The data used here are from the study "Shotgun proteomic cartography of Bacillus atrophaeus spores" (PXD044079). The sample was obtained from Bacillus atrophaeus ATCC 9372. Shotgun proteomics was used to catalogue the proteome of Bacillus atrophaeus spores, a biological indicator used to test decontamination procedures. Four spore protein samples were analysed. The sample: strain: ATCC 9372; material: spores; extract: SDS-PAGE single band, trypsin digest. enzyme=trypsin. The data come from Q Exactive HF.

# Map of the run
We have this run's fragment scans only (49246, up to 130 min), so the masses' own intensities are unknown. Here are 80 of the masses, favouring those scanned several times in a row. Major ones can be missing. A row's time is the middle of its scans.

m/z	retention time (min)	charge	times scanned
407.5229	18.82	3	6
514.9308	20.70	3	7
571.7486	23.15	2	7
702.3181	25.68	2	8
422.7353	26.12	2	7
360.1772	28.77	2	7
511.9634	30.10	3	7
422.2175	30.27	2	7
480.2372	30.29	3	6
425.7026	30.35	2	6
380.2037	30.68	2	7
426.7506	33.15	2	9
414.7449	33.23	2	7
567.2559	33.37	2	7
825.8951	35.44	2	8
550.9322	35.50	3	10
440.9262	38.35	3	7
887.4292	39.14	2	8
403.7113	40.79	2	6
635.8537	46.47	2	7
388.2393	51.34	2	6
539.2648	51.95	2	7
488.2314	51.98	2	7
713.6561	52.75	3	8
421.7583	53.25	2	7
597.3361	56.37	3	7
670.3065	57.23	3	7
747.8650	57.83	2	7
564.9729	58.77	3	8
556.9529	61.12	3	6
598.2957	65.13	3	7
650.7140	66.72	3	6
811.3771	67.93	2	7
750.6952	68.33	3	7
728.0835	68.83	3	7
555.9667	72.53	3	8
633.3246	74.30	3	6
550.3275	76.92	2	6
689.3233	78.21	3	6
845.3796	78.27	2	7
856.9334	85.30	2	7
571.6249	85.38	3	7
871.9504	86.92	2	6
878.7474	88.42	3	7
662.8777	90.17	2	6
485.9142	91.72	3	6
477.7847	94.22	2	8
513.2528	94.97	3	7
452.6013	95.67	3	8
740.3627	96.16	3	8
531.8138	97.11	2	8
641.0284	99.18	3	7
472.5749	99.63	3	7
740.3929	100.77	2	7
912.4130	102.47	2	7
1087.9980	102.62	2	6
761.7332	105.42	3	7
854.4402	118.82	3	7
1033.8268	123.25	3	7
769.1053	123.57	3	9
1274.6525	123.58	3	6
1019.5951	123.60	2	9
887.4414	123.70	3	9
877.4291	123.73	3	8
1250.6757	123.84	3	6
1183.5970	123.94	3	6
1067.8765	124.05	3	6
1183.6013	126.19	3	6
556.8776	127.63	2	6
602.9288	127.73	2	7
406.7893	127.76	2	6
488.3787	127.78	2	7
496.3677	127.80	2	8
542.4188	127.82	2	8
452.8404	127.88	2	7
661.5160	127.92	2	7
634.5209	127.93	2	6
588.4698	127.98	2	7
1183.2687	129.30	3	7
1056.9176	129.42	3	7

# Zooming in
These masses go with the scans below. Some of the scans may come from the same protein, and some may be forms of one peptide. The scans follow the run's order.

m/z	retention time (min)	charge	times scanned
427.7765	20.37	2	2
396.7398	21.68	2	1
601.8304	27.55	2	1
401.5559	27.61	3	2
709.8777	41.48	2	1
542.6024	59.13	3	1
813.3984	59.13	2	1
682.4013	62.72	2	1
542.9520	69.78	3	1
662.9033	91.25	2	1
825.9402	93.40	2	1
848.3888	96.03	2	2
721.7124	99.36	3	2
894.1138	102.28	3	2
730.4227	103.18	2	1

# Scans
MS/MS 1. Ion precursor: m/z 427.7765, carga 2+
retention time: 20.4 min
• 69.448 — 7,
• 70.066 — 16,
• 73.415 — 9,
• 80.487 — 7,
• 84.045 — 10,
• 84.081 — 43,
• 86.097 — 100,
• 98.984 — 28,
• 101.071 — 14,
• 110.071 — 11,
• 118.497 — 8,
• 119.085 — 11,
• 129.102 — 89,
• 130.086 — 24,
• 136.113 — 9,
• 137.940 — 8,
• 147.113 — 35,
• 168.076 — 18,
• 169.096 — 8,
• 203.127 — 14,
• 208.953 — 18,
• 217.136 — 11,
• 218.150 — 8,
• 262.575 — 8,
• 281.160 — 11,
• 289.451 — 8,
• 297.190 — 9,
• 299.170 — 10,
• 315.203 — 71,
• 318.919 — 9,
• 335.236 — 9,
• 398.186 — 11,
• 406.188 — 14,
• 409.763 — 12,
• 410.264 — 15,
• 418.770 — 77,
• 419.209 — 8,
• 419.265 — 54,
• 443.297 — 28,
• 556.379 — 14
Fragment matches: {"y1": 147.11, "y2": 218.15, "y3": 315.20, "y4": 443.30, "y5": 556.38, "y6^2": 335.24, "b3": 299.17, "y1-18": 129.10, "y1-17": 130.09, "y3-18": 297.19, "b2-18": 168.08, "b3-18": 281.16, "a1": 101.07, "prec-18^2": 418.77, "prec-17^2": 419.27, "internal PA": 169.10, "imm(P)": 70.07, "imm(Q-17)": 84.05, "imm(K-17)": 84.08, "imm(L/I)": 86.10}
Assignment: QGLLKPAK (confidence 0.99)

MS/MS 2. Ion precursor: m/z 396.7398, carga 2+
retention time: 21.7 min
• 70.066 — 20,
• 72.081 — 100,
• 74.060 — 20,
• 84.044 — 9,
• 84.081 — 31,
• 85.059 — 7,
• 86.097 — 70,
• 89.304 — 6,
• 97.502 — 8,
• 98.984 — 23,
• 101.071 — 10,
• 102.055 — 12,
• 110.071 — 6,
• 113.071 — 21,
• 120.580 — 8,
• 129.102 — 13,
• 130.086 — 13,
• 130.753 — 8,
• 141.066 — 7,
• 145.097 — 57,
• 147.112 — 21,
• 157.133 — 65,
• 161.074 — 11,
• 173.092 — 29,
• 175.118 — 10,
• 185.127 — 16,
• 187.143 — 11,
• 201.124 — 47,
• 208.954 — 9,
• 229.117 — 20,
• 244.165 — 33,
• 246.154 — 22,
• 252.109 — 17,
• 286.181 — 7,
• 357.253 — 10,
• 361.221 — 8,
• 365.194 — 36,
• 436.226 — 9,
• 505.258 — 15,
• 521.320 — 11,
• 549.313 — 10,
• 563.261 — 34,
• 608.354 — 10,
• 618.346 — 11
Fragment matches: {"y1": 147.11, "y2": 244.17, "y3": 357.25, "y5": 608.35, "y6^2": 361.22, "b2": 185.13, "b4": 436.23, "b5": 549.31, "y1-18": 129.10, "y1-17": 130.09, "a2": 157.13, "a5": 521.32, "internal LNH": 365.19, "imm(P)": 70.07, "imm(K-17)": 84.08, "imm(L/I)": 86.10, "imm(H)": 110.07}
Assignment: ALNHLPK (confidence 0.99)

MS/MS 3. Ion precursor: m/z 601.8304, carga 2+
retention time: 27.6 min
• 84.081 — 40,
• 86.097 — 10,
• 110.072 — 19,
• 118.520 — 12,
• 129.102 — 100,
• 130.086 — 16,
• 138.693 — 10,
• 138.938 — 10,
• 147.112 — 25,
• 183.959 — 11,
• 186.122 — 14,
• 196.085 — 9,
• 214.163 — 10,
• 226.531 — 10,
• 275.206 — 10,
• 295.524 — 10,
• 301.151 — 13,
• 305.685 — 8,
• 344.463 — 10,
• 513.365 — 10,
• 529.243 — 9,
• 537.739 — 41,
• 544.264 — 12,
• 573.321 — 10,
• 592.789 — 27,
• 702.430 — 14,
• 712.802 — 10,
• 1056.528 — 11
Fragment matches: {"y1": 147.11, "y2": 275.21, "y6": 702.43, "y10^2": 573.32, "b2": 186.12, "b3": 301.15, "b10": 1056.53, "y1-18": 129.10, "y1-17": 130.09, "imm(K-17)": 84.08, "imm(L/I)": 86.10}
Assignment: GKDEAWGAIKK (confidence 0.99)

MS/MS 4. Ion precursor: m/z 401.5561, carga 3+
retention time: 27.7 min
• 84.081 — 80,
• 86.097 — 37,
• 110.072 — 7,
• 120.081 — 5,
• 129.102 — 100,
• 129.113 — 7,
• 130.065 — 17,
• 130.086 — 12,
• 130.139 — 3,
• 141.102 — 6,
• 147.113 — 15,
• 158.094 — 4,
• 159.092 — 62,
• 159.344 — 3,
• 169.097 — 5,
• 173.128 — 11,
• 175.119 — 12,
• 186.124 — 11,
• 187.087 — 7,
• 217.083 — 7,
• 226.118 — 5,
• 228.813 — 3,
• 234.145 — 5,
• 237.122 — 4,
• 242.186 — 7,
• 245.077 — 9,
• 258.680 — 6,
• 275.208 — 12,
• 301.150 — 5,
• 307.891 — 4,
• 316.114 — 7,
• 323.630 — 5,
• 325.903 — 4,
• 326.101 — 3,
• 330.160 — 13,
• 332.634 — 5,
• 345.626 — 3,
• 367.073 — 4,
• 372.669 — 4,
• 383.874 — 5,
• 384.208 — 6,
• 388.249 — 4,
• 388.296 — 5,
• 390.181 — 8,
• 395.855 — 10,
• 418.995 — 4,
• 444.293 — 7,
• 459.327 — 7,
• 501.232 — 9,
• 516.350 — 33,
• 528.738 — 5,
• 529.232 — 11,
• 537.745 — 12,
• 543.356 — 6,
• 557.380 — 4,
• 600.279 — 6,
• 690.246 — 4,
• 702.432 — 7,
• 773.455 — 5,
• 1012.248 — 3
Same neutral mass as scan 3, in a different charge state and at about the same time. The peaks in common include scan 3's b2, b3, y1, y2 and y6.
Fragment matches: {"y1": 147.11, "y2": 275.21, "y3": 388.30, "y4": 459.33, "y5": 516.35, "y5^2": 258.68, "y6": 702.43, "y7": 773.46, "b2": 186.12, "b3": 301.15, "b5": 501.23, "b7^2": 372.67, "y1-18": 129.10, "y1-17": 130.09, "b2-17": 169.10, "internal DEA": 316.11, "imm(K-17)": 84.08, "imm(L/I)": 86.10, "imm(W)": 159.09}
Assignment: GKDEAWGAIKK (confidence 0.99)

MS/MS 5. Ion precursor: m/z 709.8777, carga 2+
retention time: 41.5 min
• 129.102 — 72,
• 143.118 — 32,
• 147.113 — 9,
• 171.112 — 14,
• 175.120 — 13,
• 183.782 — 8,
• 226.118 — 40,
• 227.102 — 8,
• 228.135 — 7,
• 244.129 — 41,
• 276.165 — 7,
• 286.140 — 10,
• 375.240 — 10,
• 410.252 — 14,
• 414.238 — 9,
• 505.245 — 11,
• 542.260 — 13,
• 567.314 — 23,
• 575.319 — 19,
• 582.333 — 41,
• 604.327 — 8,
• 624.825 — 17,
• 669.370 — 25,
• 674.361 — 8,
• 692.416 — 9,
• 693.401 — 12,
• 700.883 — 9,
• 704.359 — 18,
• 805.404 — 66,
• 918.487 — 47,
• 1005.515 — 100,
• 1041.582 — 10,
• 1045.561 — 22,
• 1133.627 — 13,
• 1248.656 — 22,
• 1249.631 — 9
Fragment matches: {"y1": 175.12, "y2": 276.17, "y3": 375.24, "y5": 575.32, "y6": 704.36, "y7": 805.40, "y8": 918.49, "y9": 1005.52, "y10": 1133.63, "y10^2": 567.31, "y11": 1248.66, "y11^2": 624.83, "y12^2": 674.36, "b2": 171.11, "b3": 286.14, "b4": 414.24, "a2": 143.12, "prec-18^2": 700.88, "internal DK": 244.13}
Assignment: AVDKSITEAEVTR (confidence 0.99)

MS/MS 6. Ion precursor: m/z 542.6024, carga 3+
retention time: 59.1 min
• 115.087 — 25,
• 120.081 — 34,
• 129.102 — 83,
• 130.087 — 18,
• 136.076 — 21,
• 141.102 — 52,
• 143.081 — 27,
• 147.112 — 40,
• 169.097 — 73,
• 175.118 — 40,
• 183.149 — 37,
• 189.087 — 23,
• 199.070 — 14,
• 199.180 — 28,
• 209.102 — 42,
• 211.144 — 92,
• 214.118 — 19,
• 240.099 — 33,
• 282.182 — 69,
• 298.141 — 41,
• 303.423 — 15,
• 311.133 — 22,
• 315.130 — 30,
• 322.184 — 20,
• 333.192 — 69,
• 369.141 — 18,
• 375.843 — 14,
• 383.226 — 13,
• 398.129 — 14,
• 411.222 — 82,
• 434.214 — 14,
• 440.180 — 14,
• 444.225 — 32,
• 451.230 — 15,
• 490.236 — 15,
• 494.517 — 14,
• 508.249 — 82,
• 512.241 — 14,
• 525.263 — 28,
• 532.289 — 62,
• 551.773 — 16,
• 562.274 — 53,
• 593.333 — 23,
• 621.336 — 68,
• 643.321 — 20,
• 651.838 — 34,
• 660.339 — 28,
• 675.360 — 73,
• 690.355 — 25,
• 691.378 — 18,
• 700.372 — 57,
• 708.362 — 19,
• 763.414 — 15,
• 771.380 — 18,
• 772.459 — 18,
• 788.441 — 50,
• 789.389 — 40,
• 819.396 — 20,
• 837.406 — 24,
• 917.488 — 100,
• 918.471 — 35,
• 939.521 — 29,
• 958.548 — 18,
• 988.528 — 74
Fragment matches: {"y1": 147.11, "y2": 333.19, "y4": 532.29, "y5": 660.34, "y6": 789.39, "b2": 209.10, "b3": 322.18, "b4": 451.23, "b5": 508.25, "b6": 621.34, "b7": 708.36, "b8": 837.41, "y1-18": 129.10, "y1-17": 130.09, "y3-17": 444.23, "y5-17": 643.32, "y6-18": 771.38, "b5-18": 490.24, "b7-18": 690.36, "b8-18": 819.40}
Assignment: HAIEGLSEEQAQWK (confidence 0.99)

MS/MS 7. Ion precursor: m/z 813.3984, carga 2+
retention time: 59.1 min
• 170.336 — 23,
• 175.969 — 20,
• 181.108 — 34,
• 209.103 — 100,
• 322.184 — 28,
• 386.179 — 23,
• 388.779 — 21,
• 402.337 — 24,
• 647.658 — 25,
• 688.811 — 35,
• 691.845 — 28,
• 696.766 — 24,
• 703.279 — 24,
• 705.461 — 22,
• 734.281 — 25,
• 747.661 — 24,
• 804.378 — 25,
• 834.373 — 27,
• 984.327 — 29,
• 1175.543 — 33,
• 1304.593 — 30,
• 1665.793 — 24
Fragment matches: {"y11": 1304.59, "b2": 209.10, "b3": 322.18, "a2": 181.11}
Assignment: HAIEGLSEEQAQWK (confidence 0.60)

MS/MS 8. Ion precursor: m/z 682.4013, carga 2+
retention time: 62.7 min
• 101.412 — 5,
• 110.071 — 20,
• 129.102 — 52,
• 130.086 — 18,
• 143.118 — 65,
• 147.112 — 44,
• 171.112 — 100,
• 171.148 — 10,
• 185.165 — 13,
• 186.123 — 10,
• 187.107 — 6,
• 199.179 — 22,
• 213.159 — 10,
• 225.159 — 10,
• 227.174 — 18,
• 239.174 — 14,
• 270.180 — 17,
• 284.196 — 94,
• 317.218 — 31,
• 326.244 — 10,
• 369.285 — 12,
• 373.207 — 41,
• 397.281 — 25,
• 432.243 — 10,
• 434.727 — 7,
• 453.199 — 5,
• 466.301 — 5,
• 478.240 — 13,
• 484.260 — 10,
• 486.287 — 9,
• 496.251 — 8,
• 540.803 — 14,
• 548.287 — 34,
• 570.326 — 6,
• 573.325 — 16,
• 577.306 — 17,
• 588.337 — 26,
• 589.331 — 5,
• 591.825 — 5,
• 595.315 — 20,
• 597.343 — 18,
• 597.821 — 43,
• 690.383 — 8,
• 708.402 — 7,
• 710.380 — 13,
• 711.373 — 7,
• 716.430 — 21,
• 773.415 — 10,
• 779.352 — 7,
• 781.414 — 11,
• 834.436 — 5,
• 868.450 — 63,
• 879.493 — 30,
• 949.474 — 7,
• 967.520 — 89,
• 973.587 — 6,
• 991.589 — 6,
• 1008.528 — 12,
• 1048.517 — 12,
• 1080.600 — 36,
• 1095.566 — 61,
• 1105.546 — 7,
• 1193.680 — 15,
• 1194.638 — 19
Fragment matches: {"y1": 147.11, "y3": 373.21, "y4": 486.29, "y5": 573.33, "y6": 710.38, "y7": 781.41, "y8": 868.45, "y8^2": 434.73, "y9": 967.52, "y9^2": 484.26, "y10": 1080.60, "y10^2": 540.80, "y11": 1193.68, "y11^2": 597.34, "b2": 171.11, "b3": 284.20, "b4": 397.28, "b10": 991.59, "y1-18": 129.10, "y1-17": 130.09, "y11-18^2": 588.34, "b10-18": 973.59, "a2": 143.12, "a4": 369.29, "internal VL-28": 185.17, "internal VS": 187.11, "internal LI-28": 199.18, "internal VL": 213.16, "internal LI": 227.17, "internal VLI": 326.24, "imm(H)": 110.07}
Assignment: AVLIVSAHSLPEK (confidence 0.99)
Probable second peptide in the scan: GLVSEYKGVDGLK, 2+, precursor 682.87. Ions: b3 270.18, y3 317.22, y4 432.24, y7 716.43, b8 834.44, y8 879.49, y9 1008.53, y10 1095.57, b11 1105.55, y11 1194.64

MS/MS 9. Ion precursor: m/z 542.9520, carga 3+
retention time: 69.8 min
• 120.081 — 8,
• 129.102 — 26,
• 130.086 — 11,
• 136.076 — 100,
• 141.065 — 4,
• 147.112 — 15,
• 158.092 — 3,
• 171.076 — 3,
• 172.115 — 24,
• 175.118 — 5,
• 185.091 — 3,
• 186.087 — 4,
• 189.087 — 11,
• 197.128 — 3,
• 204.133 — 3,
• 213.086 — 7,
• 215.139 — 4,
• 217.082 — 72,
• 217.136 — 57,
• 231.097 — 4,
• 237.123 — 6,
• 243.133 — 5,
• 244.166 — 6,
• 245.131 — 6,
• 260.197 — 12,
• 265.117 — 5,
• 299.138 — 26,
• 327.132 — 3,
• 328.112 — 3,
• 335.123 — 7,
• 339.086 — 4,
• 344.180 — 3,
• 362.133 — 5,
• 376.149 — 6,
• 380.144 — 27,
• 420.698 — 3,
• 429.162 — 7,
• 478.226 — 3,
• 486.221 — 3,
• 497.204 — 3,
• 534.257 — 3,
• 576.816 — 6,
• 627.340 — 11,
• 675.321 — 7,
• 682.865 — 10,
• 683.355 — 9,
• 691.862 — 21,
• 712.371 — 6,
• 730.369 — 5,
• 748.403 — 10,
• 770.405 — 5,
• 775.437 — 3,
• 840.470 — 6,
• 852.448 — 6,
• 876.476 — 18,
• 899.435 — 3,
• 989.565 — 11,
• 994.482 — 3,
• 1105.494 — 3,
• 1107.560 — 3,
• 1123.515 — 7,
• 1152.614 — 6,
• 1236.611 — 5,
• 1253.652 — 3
Fragment matches: {"y1": 147.11, "y2": 260.20, "y6": 775.44, "y7": 876.48, "y8": 989.57, "y9": 1152.61, "y9^2": 576.82, "y10^2": 627.34, "y11^2": 691.86, "y12^2": 748.40, "b2": 245.13, "y1-18": 129.10, "y1-17": 130.09, "b11-18^2": 675.32, "a2": 217.14, "internal IT-18": 197.13, "internal ET-18": 213.09, "internal IT": 215.14, "internal ET": 231.10, "internal TY-28": 237.12, "internal IE": 243.13, "internal TY": 265.12, "internal IET": 344.18, "imm(Y)": 136.08}
Assignment: MIETYITTREELK (confidence 0.99)

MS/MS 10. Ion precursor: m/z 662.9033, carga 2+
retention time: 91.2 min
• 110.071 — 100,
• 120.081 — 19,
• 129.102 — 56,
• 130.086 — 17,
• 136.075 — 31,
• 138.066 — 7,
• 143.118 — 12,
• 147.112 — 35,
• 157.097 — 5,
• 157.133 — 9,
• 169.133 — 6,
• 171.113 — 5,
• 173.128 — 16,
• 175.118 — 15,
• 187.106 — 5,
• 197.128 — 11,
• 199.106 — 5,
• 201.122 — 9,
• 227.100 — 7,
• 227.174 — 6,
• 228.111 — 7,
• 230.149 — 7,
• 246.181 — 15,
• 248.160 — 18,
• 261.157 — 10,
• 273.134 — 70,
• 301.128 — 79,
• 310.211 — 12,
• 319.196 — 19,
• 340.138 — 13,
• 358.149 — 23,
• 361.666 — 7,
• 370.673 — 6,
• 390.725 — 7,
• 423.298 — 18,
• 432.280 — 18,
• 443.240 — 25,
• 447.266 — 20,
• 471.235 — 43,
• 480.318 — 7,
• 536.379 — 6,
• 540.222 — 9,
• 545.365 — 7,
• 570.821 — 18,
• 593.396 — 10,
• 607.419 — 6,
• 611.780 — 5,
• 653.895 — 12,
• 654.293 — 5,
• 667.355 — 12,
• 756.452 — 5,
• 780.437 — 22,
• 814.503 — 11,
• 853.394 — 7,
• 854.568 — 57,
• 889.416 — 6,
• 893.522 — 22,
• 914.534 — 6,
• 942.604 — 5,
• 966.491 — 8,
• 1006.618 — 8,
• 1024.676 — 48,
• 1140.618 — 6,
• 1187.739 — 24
Fragment matches: {"y1": 147.11, "y2": 248.16, "y3": 319.20, "y4": 432.28, "y5": 545.37, "y8": 854.57, "y10": 1024.68, "y11": 1187.74, "b2": 301.13, "b3": 358.15, "b4": 471.24, "b6": 667.36, "b7": 780.44, "b7^2": 390.73, "b8": 893.52, "b8^2": 447.27, "y1-18": 129.10, "y1-17": 130.09, "y2-18": 230.15, "b3-18": 340.14, "a2": 273.13, "a4": 443.24, "prec-18^2": 653.90, "internal GI-28": 143.12, "internal PV-28": 169.13, "internal GI": 171.11, "internal PV": 197.13, "internal II": 227.17, "internal IPV": 310.21, "internal IPVI": 423.30, "internal PVIII": 536.38, "internal PVIIIA": 607.42, "imm(H)": 110.07, "imm(Y)": 136.08}
Assignment: HYGIPVIIIATK (confidence 0.99)

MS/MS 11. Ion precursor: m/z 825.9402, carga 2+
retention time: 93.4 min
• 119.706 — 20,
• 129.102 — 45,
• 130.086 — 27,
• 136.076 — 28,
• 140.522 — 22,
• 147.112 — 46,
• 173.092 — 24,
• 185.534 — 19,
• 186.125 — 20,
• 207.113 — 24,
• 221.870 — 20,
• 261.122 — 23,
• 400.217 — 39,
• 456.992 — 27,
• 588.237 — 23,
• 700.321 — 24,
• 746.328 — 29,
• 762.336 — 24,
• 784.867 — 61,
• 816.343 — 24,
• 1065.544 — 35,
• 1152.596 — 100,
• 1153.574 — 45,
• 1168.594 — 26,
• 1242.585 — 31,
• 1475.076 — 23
Fragment matches: {"y1": 147.11, "y11": 1065.54, "y12": 1152.60, "b2": 173.09, "b4": 400.22, "y1-18": 129.10, "y1-17": 130.09}
Assignment: TALNVSGSMTAGLITSK (confidence 0.90)

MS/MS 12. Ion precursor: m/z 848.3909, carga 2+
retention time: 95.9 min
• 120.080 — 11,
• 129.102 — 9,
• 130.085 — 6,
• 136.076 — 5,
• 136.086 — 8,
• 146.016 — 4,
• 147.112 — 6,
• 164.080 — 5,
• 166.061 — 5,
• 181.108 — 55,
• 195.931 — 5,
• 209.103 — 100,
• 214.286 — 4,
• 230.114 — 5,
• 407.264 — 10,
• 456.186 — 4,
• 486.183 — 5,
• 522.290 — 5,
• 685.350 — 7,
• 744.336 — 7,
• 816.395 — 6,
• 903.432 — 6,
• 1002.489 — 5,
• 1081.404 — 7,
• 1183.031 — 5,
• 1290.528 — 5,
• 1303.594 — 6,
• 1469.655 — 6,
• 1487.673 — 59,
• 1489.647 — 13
Fragment matches: {"y1": 147.11, "y3": 407.26, "y4": 522.29, "y5": 685.35, "y6": 816.40, "y7": 903.43, "y8": 1002.49, "y11": 1303.59, "y13": 1487.67, "y13^2": 744.34, "b2": 209.10, "y1-18": 129.10, "y1-17": 130.09, "y13-18": 1469.66, "a2": 181.11, "internal PSADD": 486.18, "imm(F)": 120.08, "imm(Y)": 136.08}
Assignment: HAPSADDVSMYDFLK (confidence 0.99)

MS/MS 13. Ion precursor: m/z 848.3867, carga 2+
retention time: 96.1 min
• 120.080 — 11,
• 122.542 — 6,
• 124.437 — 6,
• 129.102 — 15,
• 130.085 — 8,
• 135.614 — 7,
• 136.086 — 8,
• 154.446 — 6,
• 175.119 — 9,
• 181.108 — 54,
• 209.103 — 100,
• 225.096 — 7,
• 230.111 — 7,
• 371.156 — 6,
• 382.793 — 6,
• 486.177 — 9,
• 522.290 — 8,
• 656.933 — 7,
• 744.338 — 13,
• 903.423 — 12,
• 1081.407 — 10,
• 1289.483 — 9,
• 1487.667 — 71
The same precursor as scan 12 and at about the same time. Recurring here: that scan's b2, y4, y7, y13 and y13^2.
Fragment matches: {"y4": 522.29, "y7": 903.42, "y13": 1487.67, "y13^2": 744.34, "b2": 209.10, "y1-18": 129.10, "y1-17": 130.09, "a2": 181.11, "internal PSAD": 371.16, "imm(F)": 120.08}
Assignment: HAPSADDVSMYDFLK (confidence 0.60)

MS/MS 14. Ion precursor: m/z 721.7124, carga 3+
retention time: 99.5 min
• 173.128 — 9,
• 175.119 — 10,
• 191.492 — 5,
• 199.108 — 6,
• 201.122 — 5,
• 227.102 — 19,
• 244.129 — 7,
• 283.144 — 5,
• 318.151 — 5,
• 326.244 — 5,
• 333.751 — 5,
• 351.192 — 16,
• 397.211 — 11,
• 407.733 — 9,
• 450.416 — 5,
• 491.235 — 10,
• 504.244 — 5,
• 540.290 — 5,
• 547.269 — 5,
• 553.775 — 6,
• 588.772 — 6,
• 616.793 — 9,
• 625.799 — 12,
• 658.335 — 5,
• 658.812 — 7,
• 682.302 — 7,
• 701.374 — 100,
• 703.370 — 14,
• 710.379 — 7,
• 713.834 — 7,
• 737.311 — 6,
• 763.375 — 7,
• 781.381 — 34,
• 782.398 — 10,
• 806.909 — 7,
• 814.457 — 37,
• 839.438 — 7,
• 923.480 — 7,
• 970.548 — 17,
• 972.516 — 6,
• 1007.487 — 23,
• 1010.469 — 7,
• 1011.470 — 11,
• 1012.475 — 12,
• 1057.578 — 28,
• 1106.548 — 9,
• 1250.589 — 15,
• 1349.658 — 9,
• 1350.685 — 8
Fragment matches: {"y1": 175.12, "y4": 491.24, "y6": 701.37, "y6^2": 351.19, "y7": 814.46, "y7^2": 407.73, "y9": 970.55, "y10": 1057.58, "b8": 781.38, "b10": 1007.49, "b10^2": 504.24, "b11": 1106.55, "b11^2": 553.78, "b13": 1250.59, "b13^2": 625.80, "b14": 1349.66, "b8-18": 763.38, "b13-18^2": 616.79, "internal PE-28": 199.11, "internal PE": 227.10, "internal VSG": 244.13}
Assignment: VGHTGTLDPEVSGVLPIC(+57.02)VGR (confidence 0.90)

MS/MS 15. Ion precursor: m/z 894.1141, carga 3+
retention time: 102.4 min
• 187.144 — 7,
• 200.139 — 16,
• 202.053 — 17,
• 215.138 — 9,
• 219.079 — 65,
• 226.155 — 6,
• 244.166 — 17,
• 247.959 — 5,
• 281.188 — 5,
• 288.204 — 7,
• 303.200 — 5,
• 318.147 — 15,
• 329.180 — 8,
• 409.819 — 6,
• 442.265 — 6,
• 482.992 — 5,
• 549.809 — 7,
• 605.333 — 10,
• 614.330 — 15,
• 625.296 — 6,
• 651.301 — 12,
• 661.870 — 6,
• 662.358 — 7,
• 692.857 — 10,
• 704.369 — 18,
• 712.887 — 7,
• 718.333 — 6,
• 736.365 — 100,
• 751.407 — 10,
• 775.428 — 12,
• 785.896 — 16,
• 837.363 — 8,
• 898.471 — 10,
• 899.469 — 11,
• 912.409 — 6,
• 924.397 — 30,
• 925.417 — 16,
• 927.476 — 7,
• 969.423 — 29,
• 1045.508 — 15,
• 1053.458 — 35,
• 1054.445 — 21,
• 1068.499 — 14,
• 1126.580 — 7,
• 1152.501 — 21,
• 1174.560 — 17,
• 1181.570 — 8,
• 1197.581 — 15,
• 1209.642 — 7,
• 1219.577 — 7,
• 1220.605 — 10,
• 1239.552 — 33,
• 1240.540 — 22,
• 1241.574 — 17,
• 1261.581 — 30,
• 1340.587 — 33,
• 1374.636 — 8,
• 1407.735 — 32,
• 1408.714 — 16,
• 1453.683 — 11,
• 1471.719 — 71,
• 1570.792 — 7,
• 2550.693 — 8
Fragment matches: {"y2": 244.17, "y5": 651.30, "y6": 837.36, "y7": 924.40, "y8": 1053.46, "y9": 1152.50, "y10": 1239.55, "y11": 1340.59, "y12": 1453.68, "b2": 200.14, "b3": 329.18, "b8": 899.47, "b12^2": 614.33, "y2-18": 226.16, "y12-18^2": 718.33, "b12-18": 1209.64, "b12-18^2": 605.33, "b13-18^2": 661.87, "b13-17^2": 662.36, "b14-17^2": 712.89, "internal AEKL": 442.27}
Assignment: AKEEAEKLGGLTITSVESWYDEPK (confidence 0.99)
Probable second peptide in the scan: AM(+15.99)VPLSEM(+15.99)FGYATALR, 2+, precursor 894.94. Ions: b2 219.08, y2 288.20, b3 318.15, y7 751.41, y8 898.47, y9 1045.51, y10 1174.56, y11 1261.58, y13 1471.72, y14 1570.79

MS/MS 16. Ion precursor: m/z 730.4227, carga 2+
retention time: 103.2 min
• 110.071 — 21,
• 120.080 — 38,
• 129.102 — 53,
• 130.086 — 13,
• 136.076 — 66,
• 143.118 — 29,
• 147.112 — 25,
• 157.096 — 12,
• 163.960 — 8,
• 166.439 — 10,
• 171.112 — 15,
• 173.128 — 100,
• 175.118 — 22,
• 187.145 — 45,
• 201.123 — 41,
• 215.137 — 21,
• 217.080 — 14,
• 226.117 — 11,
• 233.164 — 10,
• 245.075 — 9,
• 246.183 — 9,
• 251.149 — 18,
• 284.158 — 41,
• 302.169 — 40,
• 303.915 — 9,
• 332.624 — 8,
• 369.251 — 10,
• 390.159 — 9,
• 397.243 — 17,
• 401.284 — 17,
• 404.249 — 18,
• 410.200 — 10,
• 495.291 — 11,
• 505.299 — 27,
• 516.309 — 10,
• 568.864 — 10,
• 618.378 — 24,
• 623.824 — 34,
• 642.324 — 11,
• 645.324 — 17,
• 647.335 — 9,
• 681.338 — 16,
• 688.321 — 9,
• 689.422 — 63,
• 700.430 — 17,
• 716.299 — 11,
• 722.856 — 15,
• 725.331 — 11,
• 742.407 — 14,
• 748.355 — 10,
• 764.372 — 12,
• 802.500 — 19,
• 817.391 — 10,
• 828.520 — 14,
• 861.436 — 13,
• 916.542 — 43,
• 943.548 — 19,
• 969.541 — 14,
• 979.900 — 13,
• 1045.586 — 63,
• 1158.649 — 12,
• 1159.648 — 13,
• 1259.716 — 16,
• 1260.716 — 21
Fragment matches: {"y1": 147.11, "y2": 246.18, "y4": 404.25, "y5": 505.30, "y6": 618.38, "y7": 689.42, "y8": 802.50, "y9": 916.54, "y10": 1045.59, "y12": 1259.72, "b2": 201.12, "b3": 302.17, "y1-18": 129.10, "y1-17": 130.09, "b3-18": 284.16, "b4-18": 397.24, "a2": 173.13, "internal AV-28": 143.12, "internal AV": 171.11, "internal IT-28": 187.15, "internal IT": 215.14, "y12 M+1": 1260.72}
Assignment: SITIENIALTSAVK (confidence 0.99)

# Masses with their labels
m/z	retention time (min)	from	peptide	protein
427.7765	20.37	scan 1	QGLLKPAK	truB
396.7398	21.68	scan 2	ALNHLPK	truB
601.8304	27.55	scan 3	GKDEAWGAIKK	engB
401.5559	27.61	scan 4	GKDEAWGAIKK	engB
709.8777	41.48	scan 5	AVDKSITEAEVTR	truB
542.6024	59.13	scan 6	HAIEGLSEEQAQWK	DinB-like domain-containing protein (A0ABN3ZDA4)
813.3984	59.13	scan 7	HAIEGLSEEQAQWK (uncertain)	DinB-like domain-containing protein (A0ABN3ZDA4), if the peptide is right
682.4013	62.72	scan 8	AVLIVSAHSLPEK	cpfC
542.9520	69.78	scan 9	MIETYITTREELK	engB
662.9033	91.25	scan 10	HYGIPVIIIATK	engB
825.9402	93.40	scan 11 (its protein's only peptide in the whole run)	TALNVSGSMTAGLITSK	L-cystine uptake protein TcyP (A0ABN3Z7N3) (rests on one peptide)
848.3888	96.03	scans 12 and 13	HAPSADDVSMYDFLK	engB
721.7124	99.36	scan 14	VGHTGTLDPEVSGVLPIC(+57.02)VGR	truB
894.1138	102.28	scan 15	AKEEAEKLGGLTITSVESWYDEPK	cpfC
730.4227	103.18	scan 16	SITIENIALTSAVK	truB

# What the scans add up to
- Scans 1, 2, 5, 14 and 16: 5 peptides of tRNA pseudouridine synthase B (truB, A0ABN3ZD34). These scans cover residues 32-52, 91-103, 145-158, 236-242 and 294-301 of its 309 residues.
- Scans 3, 4, 9, 10 and 12: 4 peptides of Probable GTP-binding protein EngB (engB, A0ABM5LZG4). These scans cover residues 95-107, 117-143 and 181-191 of its 195 residues. Scan 13 may belong here too.
- Scans 8 and 15: 2 peptides of Coproporphyrin III ferrochelatase (cpfC, A0ABN3Z7V1). These scans cover residues 129-152 and 176-188 of its 310 residues.